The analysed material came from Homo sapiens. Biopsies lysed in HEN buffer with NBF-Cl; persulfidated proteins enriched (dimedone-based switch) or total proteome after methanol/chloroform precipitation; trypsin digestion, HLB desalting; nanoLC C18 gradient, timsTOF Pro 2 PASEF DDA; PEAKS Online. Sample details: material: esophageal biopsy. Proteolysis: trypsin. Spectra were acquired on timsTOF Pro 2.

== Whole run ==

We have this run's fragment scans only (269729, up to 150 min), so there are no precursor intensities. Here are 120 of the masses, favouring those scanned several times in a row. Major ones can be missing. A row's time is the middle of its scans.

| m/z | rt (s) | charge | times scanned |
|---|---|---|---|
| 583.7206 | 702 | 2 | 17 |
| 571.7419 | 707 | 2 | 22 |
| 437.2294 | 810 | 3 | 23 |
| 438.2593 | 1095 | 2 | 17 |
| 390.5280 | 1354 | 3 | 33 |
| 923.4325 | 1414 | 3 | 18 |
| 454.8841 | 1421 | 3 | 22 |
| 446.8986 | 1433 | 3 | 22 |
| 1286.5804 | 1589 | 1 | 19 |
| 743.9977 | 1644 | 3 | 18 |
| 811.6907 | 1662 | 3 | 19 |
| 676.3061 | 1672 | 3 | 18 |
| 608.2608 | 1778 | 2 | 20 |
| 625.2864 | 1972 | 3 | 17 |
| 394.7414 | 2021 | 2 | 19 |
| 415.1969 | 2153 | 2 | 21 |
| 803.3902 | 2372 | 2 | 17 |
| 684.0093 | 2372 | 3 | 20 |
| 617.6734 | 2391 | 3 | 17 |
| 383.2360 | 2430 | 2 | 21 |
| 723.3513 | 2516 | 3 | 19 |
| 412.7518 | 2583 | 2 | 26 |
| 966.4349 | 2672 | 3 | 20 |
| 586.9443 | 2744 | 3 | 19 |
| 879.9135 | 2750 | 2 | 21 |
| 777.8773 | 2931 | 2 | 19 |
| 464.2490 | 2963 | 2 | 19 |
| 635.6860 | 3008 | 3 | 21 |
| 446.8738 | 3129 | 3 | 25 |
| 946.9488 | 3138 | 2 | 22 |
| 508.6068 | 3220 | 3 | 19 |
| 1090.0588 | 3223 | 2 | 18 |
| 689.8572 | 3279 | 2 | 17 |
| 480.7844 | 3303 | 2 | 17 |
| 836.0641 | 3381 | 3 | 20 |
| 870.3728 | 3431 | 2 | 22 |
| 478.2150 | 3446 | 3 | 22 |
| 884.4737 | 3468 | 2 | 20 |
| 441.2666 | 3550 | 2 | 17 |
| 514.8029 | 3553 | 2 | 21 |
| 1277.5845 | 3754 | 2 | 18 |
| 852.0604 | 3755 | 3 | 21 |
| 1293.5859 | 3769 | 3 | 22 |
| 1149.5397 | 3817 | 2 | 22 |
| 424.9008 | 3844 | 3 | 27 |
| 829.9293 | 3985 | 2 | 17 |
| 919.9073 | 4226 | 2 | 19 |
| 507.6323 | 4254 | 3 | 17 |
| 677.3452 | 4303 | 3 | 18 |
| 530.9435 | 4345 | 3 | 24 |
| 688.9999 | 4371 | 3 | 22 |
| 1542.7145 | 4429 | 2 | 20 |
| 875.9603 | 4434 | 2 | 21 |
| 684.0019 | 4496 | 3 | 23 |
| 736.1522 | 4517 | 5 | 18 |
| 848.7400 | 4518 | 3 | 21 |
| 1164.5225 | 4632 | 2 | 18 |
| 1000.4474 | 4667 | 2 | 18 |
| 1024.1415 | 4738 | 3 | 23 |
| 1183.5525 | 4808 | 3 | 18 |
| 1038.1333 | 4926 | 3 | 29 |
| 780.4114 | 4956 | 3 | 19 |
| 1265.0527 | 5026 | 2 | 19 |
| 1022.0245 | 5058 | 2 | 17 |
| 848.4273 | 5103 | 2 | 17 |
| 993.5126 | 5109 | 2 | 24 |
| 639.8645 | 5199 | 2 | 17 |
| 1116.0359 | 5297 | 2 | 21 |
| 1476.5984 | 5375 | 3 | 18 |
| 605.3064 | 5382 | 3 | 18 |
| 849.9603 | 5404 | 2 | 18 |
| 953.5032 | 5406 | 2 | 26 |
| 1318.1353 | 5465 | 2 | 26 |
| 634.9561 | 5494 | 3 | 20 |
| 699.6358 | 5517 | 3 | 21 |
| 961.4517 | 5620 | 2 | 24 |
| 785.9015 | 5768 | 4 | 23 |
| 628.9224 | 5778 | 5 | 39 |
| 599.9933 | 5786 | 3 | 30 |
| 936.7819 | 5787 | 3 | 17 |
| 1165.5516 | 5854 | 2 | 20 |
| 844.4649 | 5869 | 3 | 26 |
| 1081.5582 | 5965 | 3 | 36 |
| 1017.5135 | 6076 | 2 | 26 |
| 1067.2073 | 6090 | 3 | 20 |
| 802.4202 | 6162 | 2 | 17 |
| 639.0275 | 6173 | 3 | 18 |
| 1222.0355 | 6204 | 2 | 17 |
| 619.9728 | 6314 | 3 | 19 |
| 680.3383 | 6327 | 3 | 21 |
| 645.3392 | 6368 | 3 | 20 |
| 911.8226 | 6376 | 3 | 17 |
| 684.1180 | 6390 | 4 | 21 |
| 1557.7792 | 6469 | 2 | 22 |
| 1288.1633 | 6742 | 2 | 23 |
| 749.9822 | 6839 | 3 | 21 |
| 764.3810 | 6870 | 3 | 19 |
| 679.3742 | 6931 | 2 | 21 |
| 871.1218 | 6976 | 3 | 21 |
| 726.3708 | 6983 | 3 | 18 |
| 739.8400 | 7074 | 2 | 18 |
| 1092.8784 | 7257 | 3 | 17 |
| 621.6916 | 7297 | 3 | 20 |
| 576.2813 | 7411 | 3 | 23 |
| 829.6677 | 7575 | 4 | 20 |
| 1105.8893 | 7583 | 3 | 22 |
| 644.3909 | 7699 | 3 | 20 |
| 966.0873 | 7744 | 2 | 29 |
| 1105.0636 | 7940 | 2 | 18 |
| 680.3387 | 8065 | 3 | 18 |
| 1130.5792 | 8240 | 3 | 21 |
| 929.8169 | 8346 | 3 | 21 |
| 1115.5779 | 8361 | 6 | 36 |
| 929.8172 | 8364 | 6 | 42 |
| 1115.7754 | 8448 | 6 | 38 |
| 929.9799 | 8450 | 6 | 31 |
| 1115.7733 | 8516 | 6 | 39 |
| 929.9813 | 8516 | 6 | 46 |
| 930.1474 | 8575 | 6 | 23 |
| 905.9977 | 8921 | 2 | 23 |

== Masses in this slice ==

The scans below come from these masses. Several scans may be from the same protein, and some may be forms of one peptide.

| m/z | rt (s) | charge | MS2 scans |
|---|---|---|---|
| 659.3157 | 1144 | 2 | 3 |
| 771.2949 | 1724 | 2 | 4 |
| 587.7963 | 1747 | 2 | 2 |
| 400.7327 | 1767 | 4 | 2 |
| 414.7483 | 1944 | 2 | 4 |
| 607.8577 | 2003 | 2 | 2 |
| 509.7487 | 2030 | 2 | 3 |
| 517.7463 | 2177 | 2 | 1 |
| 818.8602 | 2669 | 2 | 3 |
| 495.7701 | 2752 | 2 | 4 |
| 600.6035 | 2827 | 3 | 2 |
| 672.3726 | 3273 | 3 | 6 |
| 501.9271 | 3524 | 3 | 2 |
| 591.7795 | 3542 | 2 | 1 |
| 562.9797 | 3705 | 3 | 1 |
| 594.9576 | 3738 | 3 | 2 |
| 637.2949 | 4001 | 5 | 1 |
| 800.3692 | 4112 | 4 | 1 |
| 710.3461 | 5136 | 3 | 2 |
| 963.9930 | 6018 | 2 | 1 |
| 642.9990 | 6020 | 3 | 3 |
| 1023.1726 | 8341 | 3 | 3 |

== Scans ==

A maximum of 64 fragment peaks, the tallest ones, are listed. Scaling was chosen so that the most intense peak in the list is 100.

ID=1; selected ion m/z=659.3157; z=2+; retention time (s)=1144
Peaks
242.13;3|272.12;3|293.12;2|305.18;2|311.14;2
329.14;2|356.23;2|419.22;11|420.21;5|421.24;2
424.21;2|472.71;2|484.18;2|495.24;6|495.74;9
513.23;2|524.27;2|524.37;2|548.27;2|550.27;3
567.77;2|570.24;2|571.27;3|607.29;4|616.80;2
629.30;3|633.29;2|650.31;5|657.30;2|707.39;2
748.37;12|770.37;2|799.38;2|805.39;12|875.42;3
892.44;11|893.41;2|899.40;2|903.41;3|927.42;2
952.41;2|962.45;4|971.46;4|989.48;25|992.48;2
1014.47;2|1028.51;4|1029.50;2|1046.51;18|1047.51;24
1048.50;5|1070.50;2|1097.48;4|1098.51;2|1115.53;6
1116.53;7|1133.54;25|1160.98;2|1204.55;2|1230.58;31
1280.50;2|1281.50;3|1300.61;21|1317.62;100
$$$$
Candidate: SPSGPSGSLENGTK (confident, 99%)
Peak annotations: 1317.62 = parent, 1230.58 = y13, 1133.54 = y12, 989.48 = y10, 1046.51 = y11, 748.37 = y7, 805.39 = y8, 419.22 = y4, 892.44 = y9, 1116.53 = y12-NH3, 1115.53 = y12-H2O, 495.24 = y10++, 650.31 = parent-H2O++, 1028.51 = y11-H2O, 607.29 = y13-NH3++, 971.46 = y10-H2O, 875.42 = y9-NH3, 272.12 = b3, 571.27 = int PSGSLE, 770.37 = b9, 513.23 = b6, 305.18 = y3, 1029.50 = y11-NH3, 548.27 = y5, 311.14 = b4-H2O, 570.24 = b7, 899.40 = b10, 329.14 = b4

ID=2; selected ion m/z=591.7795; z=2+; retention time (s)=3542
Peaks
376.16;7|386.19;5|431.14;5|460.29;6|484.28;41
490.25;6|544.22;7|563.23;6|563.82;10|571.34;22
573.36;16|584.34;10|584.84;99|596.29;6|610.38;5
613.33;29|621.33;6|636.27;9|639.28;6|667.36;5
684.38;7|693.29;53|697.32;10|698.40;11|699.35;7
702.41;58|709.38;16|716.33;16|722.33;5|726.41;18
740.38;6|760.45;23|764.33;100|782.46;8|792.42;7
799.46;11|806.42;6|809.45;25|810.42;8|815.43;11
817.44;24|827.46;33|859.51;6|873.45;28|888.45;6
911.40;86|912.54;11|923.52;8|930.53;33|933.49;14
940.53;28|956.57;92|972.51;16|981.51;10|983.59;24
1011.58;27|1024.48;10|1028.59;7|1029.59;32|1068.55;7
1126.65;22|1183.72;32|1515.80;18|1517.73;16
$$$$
Candidate: SALFAGNEW(diox)R (probable, 85%); alternatively something unlisted (unlikely, 15%)
Peak annotations: 764.33 = y6, 911.40 = y7, 693.29 = y5, 1024.48 = y8, 636.27 = y4, 376.16 = y2-NH3

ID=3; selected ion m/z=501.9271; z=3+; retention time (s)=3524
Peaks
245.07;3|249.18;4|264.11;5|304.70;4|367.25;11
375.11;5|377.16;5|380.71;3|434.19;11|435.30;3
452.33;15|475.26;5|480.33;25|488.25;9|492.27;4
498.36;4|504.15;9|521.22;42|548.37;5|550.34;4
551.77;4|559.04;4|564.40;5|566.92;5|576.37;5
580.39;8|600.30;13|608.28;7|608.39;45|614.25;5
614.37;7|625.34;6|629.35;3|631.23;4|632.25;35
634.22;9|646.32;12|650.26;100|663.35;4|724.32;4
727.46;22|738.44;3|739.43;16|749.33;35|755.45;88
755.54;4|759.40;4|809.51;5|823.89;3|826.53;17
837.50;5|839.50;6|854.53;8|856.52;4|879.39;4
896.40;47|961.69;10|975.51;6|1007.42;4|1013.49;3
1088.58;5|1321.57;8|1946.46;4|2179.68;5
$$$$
Candidate: RPIIQFVESGDDK (confident, 99%)
Peak annotations: 650.26 = y6, 755.45 = b6, 896.40 = y8, 608.39 = b5, 521.22 = y5, 749.33 = y7, 632.25 = y6-H2O, 480.33 = b4, 727.46 = a6, 826.53 = a7, 367.25 = b3, 434.19 = y4, 854.53 = b7, 580.39 = a5, 837.50 = b7-NH3, 377.16 = y3, 375.11 = int SGDD, 1007.42 = y9-NH3, 304.70 = b5++, 738.44 = b6-NH3

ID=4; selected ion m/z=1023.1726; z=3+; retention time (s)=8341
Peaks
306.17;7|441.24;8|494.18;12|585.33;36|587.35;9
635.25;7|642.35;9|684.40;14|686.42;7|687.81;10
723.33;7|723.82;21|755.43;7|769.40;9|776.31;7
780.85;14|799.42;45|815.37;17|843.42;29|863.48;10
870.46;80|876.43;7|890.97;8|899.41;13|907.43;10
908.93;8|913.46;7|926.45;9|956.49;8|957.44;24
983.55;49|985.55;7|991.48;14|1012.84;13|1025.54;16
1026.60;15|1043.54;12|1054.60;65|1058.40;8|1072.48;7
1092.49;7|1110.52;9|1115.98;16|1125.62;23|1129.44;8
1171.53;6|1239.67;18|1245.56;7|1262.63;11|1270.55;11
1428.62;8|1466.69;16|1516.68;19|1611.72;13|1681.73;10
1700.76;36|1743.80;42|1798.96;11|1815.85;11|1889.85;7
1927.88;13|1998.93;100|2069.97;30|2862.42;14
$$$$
Candidate: M(ox)SVSMTM(diox)NGAVIPVLANFIVTGEEQGVPK (unlikely, 20%); alternatively MSVSM(diox)TM(ox)NGAVIPVLANFIVTGEEQGVPK (unlikely, 15%); alternatively something unlisted (likely, 65%)
The fragments leave the site open.
Peak annotations (best match): 843.42 = y8, 1025.54 = y10-H2O, 1466.69 = b14, 1043.54 = y10, 1270.55 = b12, 1058.40 = b10, 890.97 = y17-NH3++, 635.25 = b6-H2O

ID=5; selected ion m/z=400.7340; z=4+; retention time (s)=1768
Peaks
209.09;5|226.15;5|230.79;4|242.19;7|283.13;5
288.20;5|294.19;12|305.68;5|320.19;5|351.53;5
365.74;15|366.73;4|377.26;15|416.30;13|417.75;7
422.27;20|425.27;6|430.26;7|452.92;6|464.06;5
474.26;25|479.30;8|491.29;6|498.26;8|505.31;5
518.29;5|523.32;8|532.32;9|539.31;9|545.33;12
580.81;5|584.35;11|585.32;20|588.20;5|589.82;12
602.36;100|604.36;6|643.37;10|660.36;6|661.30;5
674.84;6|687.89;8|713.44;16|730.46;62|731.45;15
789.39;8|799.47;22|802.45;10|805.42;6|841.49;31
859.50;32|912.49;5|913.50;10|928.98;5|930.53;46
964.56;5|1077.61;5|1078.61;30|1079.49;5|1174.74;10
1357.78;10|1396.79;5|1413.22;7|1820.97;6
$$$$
Candidate: KPPVTFAEKGELRK (confident, 99%)
Peak annotations: 602.36 = y5, 730.46 = y6, 930.53 = y8, 859.50 = y7, 841.49 = y7-H2O, 713.44 = y6-NH3, 365.74 = y6++, 416.30 = y3, 589.82 = y10++, 584.35 = y5-H2O, 913.50 = y8-NH3, 539.31 = y9++, 687.89 = y12++, 523.32 = b5, 491.29 = y13+++, 1077.61 = y9, 505.31 = b5-H2O, 226.15 = b2

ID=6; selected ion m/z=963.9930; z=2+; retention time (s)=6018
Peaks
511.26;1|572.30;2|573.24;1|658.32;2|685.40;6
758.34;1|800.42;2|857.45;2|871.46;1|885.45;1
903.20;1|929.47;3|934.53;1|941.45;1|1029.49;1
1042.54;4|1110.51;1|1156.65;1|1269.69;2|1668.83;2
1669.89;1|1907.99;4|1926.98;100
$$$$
Candidate: WAASLENLLEDPEGVKR (probable, 90%)
Peak annotations: 1926.98 = parent, 685.40 = y6, 1042.54 = y9, 929.47 = y8, 857.45 = a8, 1269.69 = y11, 658.32 = b6, 800.42 = y7, 511.26 = b5-H2O, 885.45 = b8, 1669.89 = y15

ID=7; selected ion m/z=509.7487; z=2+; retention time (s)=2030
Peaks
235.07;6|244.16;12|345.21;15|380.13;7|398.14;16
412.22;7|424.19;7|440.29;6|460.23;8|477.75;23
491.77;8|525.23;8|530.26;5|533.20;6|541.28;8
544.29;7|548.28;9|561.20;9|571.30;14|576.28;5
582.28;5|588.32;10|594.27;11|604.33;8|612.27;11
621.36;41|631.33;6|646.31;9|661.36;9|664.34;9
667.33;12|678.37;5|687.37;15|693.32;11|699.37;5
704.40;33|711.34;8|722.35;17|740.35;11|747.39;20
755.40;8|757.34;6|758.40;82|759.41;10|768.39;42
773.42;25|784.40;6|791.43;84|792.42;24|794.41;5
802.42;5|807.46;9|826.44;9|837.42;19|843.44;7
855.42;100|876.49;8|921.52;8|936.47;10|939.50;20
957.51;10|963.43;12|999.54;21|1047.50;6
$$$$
Candidate: YSM(ox)YLTPK (confident, 99%)
Peak annotations: 855.42 = y7, 791.43 = y7-CH4SO, 768.39 = y6, 621.36 = y5, 704.40 = y6-CH4SO, 837.42 = y7-H2O, 398.14 = b3, 345.21 = y3, 244.16 = y2, 561.20 = b4, 525.23 = int M(ox)YLT, 604.33 = y5-NH3, 424.19 = int M(ox)YL, 440.29 = y4-H2O

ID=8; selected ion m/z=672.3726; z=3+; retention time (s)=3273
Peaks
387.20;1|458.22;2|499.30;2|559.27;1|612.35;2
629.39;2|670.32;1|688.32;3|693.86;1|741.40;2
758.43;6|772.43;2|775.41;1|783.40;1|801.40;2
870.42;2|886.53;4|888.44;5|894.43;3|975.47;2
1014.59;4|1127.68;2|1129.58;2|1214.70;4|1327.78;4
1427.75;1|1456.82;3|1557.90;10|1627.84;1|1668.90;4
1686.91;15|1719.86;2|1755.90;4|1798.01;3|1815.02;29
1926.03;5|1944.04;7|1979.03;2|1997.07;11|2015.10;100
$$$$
Candidate: AEKETELSLQKEQLQLK (confident, 99%)
Peak annotations: 2015.10 = parent, 1815.02 = y15, 1686.91 = y14, 1557.90 = y13, 1944.04 = y16, 758.43 = y6, 1926.03 = y16-H2O, 888.44 = b8, 1327.78 = y11, 1014.59 = y8, 886.53 = y7, 1668.90 = y14-H2O, 1755.90 = b15, 1214.70 = y10, 1798.01 = y15-NH3, 1456.82 = y12, 688.32 = b6, 1127.68 = y9, 801.40 = b7, 741.40 = y6-NH3, 1129.58 = b10, 458.22 = b4, 870.42 = b8-H2O, 629.39 = y5, 693.86 = b12++, 1627.84 = b14, 559.27 = b5, 783.40 = b7-H2O

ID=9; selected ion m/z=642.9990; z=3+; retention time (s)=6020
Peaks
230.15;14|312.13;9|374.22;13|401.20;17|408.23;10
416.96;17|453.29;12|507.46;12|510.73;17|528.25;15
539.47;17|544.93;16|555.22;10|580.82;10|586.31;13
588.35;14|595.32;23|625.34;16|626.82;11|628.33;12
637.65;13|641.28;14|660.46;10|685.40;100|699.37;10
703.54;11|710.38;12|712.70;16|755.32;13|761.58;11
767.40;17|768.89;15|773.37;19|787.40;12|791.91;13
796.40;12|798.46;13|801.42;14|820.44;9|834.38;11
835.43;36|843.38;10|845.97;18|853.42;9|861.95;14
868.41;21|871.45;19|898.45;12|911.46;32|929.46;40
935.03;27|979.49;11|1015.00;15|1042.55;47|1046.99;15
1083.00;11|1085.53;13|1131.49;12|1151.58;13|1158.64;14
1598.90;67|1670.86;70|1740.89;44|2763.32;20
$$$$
Same neutral mass as scan 6, at another charge and at about the same time. The peaks in common include scan 6's y6, y8 and y9.
Candidate: WAASLENLLEDPEGVKR (probable, 90%)
Peak annotations: 685.40 = y6, 1042.55 = y9, 1740.89 = y16, 929.46 = y8, 835.43 = y15++, 911.46 = y8-H2O, 868.41 = b8-NH3, 401.20 = int ASLE, 588.35 = y5, 861.95 = y16-H2O++, 755.32 = b7-NH3, 626.82 = y11-NH3++

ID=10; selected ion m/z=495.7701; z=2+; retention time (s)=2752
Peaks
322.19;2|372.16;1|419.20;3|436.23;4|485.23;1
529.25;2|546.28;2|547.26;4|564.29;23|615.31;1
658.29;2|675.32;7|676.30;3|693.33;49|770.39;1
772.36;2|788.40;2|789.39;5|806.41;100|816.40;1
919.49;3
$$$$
Candidate: AILEQNFR (confident, 99%)
Peak annotations: 806.41 = y6, 693.33 = y5, 564.29 = y4, 675.32 = y5-H2O, 789.39 = y6-NH3, 547.26 = y4-NH3, 436.23 = y3, 676.30 = y5-NH3, 419.20 = y3-NH3, 919.49 = y7, 788.40 = y6-H2O, 322.19 = y2, 546.28 = y4-H2O

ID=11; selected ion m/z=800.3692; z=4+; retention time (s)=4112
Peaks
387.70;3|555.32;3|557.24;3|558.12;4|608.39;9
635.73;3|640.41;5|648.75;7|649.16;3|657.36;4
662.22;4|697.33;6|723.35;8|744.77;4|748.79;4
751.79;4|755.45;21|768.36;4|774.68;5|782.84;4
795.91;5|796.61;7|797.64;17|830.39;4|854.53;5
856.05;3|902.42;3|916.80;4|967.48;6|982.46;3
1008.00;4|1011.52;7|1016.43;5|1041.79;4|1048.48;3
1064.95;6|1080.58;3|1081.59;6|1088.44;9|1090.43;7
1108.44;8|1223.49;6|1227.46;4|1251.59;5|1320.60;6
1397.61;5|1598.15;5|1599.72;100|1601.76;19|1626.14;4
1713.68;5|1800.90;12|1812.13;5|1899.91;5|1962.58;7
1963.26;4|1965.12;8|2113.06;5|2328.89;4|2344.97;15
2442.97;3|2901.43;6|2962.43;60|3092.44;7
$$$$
Candidate: RPIIQFVESGDDKNSNYFSM(diox)DSM(ox)EGKR (possible, 40%); alternatively something unlisted (possible, 60%)
Peak annotations: 1599.72 = parent++, 755.45 = b6, 2344.97 = y20, 1800.90 = b16, 608.39 = b5, 1088.44 = y9, 723.35 = y6, 1108.44 = y19++, 1064.95 = y18++, 1713.68 = y14, 854.53 = b7, 555.32 = b10-H2O++, 982.46 = b17++

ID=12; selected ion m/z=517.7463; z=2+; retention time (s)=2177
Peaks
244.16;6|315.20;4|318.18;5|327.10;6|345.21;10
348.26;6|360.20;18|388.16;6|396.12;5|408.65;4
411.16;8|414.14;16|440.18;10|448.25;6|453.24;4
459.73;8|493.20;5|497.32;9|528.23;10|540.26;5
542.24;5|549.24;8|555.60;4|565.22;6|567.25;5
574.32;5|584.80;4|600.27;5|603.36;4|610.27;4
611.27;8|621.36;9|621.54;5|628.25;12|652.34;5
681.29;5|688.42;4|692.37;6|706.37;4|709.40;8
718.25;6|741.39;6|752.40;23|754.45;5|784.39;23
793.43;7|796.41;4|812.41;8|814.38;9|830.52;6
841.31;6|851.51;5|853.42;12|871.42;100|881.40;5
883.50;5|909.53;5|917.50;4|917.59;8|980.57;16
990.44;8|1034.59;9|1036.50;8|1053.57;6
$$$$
Relative to scan 7, the neutral mass is about 16.00 Da heavier. Shared peaks include that scan's y3 and y5. Shifted by that mass: scan 7's b3 to 414.14, y6 to 784.39, y7 to 871.42.
Candidate: YSM(diox)YLTPK (probable, 90%)
Peak annotations: 871.42 = y7, 784.39 = y6, 414.14 = b3, 853.42 = y7-H2O, 440.18 = int M(diox)YL, 345.21 = y3, 621.36 = y5, 396.12 = b3-H2O

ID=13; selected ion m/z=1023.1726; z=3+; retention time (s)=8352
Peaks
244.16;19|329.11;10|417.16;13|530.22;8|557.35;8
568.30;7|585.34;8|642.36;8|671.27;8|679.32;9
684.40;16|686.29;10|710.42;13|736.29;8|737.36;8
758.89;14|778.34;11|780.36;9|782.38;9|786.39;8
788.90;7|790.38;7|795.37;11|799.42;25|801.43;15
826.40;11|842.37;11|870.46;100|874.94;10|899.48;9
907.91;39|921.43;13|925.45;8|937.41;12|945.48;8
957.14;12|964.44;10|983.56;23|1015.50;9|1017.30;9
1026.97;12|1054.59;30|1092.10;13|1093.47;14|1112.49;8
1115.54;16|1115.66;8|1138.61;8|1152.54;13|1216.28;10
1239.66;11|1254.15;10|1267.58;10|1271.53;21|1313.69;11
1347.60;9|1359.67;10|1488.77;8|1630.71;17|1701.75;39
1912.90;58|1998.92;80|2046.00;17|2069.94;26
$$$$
Candidate: no peptide assigned

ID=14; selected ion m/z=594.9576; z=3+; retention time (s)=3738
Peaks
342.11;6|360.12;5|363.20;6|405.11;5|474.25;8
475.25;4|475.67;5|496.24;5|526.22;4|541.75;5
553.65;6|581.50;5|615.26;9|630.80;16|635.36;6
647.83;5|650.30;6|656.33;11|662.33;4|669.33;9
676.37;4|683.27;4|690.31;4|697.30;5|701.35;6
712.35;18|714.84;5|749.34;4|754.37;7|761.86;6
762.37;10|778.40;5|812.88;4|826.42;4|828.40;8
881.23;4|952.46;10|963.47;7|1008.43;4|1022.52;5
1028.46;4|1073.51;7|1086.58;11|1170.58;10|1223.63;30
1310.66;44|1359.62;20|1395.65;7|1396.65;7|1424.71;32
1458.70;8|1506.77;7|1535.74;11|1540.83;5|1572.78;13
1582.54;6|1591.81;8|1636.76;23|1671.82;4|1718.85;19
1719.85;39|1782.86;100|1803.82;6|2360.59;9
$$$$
Candidate: (pyro)-QTM(ox)LSHYRPFYVNK (confident, 99%)
Peak annotations: 1782.86 = parent, 1310.66 = y10, 1223.63 = y9, 1636.76 = b13, 630.80 = b10++, 1086.58 = y8, 952.46 = b8-CH4SO, 342.11 = b3-H2O, 761.86 = b12++, 360.12 = b3, 697.30 = b6, 1671.82 = y13

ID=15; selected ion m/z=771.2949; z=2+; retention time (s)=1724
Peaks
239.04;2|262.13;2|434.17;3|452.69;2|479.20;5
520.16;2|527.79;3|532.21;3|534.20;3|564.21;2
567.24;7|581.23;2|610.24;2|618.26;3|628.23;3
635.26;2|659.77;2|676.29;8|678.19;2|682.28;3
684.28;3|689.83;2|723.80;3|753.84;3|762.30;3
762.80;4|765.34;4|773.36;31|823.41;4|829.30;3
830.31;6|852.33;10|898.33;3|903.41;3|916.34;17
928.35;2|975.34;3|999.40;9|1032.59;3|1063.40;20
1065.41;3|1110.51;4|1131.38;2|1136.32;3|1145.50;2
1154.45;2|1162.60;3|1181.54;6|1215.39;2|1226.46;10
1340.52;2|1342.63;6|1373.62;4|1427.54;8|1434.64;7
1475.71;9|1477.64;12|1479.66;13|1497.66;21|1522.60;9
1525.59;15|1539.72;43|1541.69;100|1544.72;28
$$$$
Candidate: NSNYFSM(ox)DSM(ox)EGK (confident, 99%)
Peak annotations: 1063.40 = y9, 916.34 = y8, 852.33 = y8-CH4SO, 1226.46 = y10, 999.40 = y9-CH4SO, 1427.54 = y12, 567.24 = y5, 762.80 = parent-NH3++, 682.28 = y6, 829.30 = y7, 898.33 = y8-H2O, 762.30 = parent-H2O++, 975.34 = b8, 532.21 = y9++, 1340.52 = y11

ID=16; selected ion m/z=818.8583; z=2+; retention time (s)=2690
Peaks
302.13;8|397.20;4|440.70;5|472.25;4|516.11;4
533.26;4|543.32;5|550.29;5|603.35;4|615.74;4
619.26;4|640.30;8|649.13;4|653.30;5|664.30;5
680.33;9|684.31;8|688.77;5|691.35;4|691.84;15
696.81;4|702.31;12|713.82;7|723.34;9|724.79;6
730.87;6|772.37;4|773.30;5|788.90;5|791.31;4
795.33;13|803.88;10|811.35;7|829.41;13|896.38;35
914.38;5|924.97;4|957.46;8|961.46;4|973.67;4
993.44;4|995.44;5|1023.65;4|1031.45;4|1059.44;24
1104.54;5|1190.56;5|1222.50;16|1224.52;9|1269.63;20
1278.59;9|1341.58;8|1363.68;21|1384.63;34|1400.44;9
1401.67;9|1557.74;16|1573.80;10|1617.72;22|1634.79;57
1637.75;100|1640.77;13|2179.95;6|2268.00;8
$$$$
Candidate: TEALYYTDDTAM(ox)AR (probable, 90%)
Peak annotations: 896.38 = y8, 1059.44 = y9, 1222.50 = y10, 795.33 = y7, 302.13 = b3, 995.44 = y9-CH4SO, 397.20 = b4-H2O

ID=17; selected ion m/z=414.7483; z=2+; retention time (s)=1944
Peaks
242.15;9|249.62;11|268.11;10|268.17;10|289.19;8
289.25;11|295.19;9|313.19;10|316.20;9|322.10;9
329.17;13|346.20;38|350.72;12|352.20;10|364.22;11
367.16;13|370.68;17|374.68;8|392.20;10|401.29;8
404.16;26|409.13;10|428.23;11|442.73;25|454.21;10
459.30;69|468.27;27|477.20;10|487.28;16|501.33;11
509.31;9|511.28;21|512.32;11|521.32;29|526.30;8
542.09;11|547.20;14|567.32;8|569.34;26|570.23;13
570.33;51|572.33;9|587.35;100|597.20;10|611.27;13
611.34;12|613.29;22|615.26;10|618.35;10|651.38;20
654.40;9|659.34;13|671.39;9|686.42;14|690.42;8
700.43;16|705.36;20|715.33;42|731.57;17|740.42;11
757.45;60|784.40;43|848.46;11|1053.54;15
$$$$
Candidate: AGLQLGAAK (confident, 99%)
Peak annotations: 587.35 = y6, 459.30 = y5, 757.45 = y8, 570.33 = y6-NH3, 346.20 = y4, 700.43 = y7, 611.34 = b7, 350.72 = y7++, 740.42 = y8-NH3, 352.20 = b4-H2O, 313.19 = int LGAA, 242.15 = b3, 289.19 = y3

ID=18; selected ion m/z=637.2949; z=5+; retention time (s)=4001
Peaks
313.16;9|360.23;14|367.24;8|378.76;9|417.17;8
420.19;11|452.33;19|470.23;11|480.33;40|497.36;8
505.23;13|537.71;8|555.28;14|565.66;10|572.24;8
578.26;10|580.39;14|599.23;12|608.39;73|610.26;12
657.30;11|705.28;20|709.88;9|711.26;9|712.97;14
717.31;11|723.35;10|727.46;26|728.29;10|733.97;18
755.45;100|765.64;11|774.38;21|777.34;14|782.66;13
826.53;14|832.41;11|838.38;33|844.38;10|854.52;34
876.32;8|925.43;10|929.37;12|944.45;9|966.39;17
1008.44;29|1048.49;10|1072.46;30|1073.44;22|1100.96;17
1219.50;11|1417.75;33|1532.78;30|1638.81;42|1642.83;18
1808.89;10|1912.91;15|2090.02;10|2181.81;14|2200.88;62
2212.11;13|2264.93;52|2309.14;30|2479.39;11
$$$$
Relative to scan 3, the neutral mass is about 1678.68 Da heavier. Recurring here: that scan's b3, b4, b5, b6 and b7.
Candidate: RPIIQFVESGDDKNSNYFSM(ox)DSM(ox)EGKR (probable, 90%)
Peak annotations: 755.45 = b6, 608.39 = b5, 2264.93 = y20-CH4SO, 480.33 = b4, 854.52 = b7, 838.38 = y7, 1072.46 = y9, 727.46 = a6, 452.33 = a4, 733.97 = y19+++, 580.39 = a5, 826.53 = a7, 360.23 = y3, 610.26 = y10++, 1219.50 = y10, 723.35 = y6, 578.26 = y10-CH4SO++, 367.24 = b3

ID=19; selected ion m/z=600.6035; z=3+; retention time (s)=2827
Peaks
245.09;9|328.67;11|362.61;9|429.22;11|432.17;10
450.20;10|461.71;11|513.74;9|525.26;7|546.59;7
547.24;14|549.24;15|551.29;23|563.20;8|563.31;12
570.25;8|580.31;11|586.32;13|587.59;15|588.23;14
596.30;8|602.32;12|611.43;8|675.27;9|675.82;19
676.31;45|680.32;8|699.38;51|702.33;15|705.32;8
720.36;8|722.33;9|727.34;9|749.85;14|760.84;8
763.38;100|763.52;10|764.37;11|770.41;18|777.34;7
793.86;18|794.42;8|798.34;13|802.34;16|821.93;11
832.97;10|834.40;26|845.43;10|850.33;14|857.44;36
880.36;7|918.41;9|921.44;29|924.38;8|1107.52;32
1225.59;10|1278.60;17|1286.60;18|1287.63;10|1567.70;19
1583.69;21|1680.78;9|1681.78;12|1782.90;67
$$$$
Candidate: TNSFGGEWSAPDTM(ox)KR (probable, 90%)
Peak annotations: 763.38 = y6, 699.38 = y6-CH4SO, 857.44 = y8-CH4SO, 1107.52 = y9, 921.44 = y8, 834.40 = y7, 551.29 = y4, 675.82 = y12++, 1567.70 = y14-NH3, 770.41 = y7-CH4SO, 602.32 = y5-CH4SO, 450.20 = b4, 675.27 = b7-H2O

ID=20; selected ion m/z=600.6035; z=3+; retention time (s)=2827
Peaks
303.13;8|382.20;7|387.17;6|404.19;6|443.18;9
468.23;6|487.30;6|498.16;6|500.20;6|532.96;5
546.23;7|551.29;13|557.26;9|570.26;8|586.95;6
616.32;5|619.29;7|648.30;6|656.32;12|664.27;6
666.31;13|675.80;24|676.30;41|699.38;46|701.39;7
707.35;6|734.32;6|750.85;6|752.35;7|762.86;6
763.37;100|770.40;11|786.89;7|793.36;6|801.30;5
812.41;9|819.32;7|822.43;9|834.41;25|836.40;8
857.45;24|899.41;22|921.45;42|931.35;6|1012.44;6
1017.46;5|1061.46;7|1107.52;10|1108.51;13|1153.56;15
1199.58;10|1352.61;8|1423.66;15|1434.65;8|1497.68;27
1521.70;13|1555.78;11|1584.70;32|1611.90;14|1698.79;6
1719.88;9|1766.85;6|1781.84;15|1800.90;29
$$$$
Same precursor as scan 19 and at about the same time. Shared peaks include that scan's y4, y6, y7, y8, y9 and y12++.
Candidate: TNSFGGEWSAPDTM(ox)KR (confident, 99%)
Peak annotations: 763.37 = y6, 699.38 = y6-CH4SO, 921.45 = y8, 1584.70 = y14, 1497.68 = y13, 834.41 = y7, 675.80 = y12++, 1108.51 = y9 M+1, 551.29 = y4, 666.31 = y5, 1107.52 = y9, 303.13 = b3, 382.20 = y6++, 546.23 = b6-H2O, 487.30 = y4-CH4SO, 648.30 = y5-H2O

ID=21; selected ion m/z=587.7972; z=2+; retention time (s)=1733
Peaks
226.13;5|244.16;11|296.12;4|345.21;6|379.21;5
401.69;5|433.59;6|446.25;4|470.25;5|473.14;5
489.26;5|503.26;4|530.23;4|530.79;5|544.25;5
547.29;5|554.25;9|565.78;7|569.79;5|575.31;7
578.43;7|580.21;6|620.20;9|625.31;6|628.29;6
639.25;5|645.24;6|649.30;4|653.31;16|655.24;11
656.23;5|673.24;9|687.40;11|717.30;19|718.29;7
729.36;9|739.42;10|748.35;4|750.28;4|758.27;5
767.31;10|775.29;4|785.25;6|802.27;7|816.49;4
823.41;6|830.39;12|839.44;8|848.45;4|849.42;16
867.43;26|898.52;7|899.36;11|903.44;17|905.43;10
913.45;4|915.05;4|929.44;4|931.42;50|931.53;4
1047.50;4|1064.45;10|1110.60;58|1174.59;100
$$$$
Against scan 7, the neutral mass is about 156.10 Da heavier. Shared peaks include scan 7's y2 and y3. Shifted by that mass: that scan's b3 to 554.25 (b4 here), b4 to 717.30 (b5 here).
Candidate: RYSM(ox)YLTPK (probable, 95%)
Peak annotations: 1174.59 = parent, 931.42 = b7, 867.43 = b7-CH4SO, 717.30 = b5, 903.44 = a7, 653.31 = b5-CH4SO, 830.39 = b6, 244.16 = y2, 554.25 = b4, 345.21 = y3, 379.21 = a3

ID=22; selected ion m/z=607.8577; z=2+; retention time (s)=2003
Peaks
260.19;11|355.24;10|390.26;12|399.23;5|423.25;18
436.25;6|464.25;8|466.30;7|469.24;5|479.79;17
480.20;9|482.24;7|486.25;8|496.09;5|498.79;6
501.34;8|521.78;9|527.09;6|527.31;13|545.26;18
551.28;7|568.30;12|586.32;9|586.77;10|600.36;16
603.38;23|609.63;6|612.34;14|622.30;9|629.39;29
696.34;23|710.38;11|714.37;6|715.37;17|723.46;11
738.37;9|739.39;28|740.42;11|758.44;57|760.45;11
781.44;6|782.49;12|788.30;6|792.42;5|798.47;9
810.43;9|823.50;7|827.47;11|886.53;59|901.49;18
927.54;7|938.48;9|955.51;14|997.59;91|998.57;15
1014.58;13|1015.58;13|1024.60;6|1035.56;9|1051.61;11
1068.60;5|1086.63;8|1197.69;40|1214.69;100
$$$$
Relative to scan 8, the neutral mass is about 800.40 Da lighter. Shared peaks include scan 8's y5, y6, y7 and y8. Shifted by that mass: that scan's b14 to 827.47 (b7 here), b15 to 955.51 (b8 here).
Candidate: SLQKEQLQLK (confident, 99%)
Peak annotations: 1214.69 = parent, 886.53 = y7, 758.44 = y6, 629.39 = y5, 955.51 = b8, 1015.58 = y8 M+1, 1014.58 = y8, 568.30 = b5-H2O, 260.19 = y2, 827.47 = b7, 740.42 = y6-H2O, 586.32 = b5, 810.43 = b7-NH3, 938.48 = b8-NH3, 501.34 = y4, 498.79 = y8-H2O++, 714.37 = b6, 1068.60 = b9

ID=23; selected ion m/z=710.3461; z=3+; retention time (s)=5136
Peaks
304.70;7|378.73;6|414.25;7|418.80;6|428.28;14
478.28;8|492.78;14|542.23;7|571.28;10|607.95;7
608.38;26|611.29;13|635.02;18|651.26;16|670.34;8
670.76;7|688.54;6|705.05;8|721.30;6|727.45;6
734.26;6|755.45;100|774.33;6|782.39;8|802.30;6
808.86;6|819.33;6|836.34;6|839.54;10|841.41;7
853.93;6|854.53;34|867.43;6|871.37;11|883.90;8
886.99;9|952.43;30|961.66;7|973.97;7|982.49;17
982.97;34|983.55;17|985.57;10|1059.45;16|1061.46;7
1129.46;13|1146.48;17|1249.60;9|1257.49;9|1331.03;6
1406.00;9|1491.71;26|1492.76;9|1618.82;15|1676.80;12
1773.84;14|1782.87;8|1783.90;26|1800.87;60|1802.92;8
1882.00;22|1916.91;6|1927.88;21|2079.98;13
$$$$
Relative to scan 3, the neutral mass is about 625.26 Da heavier. The peaks in common include scan 3's b5, b5++, b6 and b7. Moved by the same mass: scan 3's y4 to 1059.45 (y9 here), y5 to 1146.48 (y10 here).
Candidate: RPIIQFVESGDDKNSNYF (probable, 90%)
Peak annotations: 755.45 = b6, 1800.87 = b16, 854.53 = b7, 608.38 = b5, 983.55 = b8, 982.49 = b17++, 1146.48 = y10, 1059.45 = y9, 1129.46 = y10-NH3, 1257.49 = y11-H2O, 670.34 = b12-H2O++, 1782.87 = b16-H2O, 304.70 = b5++, 973.97 = b17-NH3++

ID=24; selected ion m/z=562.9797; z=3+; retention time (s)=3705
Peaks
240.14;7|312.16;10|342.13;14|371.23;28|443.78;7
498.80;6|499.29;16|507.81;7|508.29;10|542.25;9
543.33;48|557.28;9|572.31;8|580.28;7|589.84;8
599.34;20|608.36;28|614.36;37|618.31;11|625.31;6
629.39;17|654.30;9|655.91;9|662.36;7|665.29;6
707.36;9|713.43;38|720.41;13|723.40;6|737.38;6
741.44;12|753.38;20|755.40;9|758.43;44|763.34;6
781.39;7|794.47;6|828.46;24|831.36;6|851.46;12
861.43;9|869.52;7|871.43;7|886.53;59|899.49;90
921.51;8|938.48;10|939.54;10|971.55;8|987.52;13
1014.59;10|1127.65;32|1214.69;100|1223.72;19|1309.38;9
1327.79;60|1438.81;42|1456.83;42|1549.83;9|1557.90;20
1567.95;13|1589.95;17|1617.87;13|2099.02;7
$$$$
Relative to scan 8, this peptide measures about 328.18 Da lighter. Shared peaks include that scan's y5, y6, y7, y8, y10, y11, y12 and y13.
Candidate: ETELSLQKEQLQLK (confident, 99%)
Peak annotations: 1214.69 = y10, 1327.79 = y11, 886.53 = y7, 758.43 = y6, 1438.81 = y12-H2O, 1456.83 = y12, 371.23 = y3-NH3, 1557.90 = y13, 599.34 = y10-NH3++, 629.39 = y5, 499.29 = y8-NH3++, 342.13 = b3-H2O, 720.41 = y12-NH3++, 1014.59 = y8, 542.25 = b5-H2O, 443.78 = y7++, 869.52 = y7-NH3, 498.80 = y8-H2O++

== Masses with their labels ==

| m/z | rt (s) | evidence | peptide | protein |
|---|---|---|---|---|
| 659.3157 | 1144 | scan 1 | SPSGPSGSLENGTK | TRIM29 |
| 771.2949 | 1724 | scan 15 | NSNYFSM(ox)DSM(ox)EGK | TRIM29 |
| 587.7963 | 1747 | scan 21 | RYSM(ox)YLTPK | TRIM29 |
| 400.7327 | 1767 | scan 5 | KPPVTFAEKGELRK | TRIM29 |
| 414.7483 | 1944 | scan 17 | AGLQLGAAK | TRIM29 |
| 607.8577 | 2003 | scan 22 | SLQKEQLQLK | TRIM29 |
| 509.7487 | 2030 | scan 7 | YSM(ox)YLTPK | TRIM29 |
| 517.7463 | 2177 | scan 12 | YSM(diox)YLTPK | TRIM29 |
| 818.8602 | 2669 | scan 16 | TEALYYTDDTAM(ox)AR | ADPRS |
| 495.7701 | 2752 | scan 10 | AILEQNFR | TRIM29 |
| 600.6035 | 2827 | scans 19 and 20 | TNSFGGEWSAPDTM(ox)KR | TRIM29 |
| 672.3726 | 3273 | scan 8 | AEKETELSLQKEQLQLK | TRIM29 |
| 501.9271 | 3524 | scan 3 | RPIIQFVESGDDK | TRIM29 |
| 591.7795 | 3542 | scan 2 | SALFAGNEW(diox)R | TRIM29 |
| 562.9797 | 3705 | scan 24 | ETELSLQKEQLQLK | TRIM29 |
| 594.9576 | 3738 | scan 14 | (pyro)-QTM(ox)LSHYRPFYVNK | TRIM29 |
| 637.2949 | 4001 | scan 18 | RPIIQFVESGDDKNSNYFSM(ox)DSM(ox)EGKR | TRIM29 |
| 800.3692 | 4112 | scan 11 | RPIIQFVESGDDKNSNYFSM(diox)DSM(ox)EGKR (only a guess) | TRIM29, if the peptide is right |
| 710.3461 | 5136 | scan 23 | RPIIQFVESGDDKNSNYF | TRIM29 |
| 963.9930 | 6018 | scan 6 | WAASLENLLEDPEGVKR | RGS10 |
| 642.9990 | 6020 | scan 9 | WAASLENLLEDPEGVKR | RGS10 |
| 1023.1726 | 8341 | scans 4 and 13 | M(ox)SVSMTM(diox)NGAVIPVLANFIVTGEEQGVPK (only a guess) | MMUT, if the peptide is right |

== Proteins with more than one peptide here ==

- Scans 1, 2, 3, 5, 7, 8, 10, 12, 14, 15, 17, 18, 19, 20, 21, 22, 23 and 24: 16 peptides of Tripartite motif-containing protein 29 (TRIM29, Q14134). These scans cover residues 21-34, 67-103, 107-129, 265-281, 308-315, 455-478 and 565-578 of its 588 residues. Scan 11 may belong here too.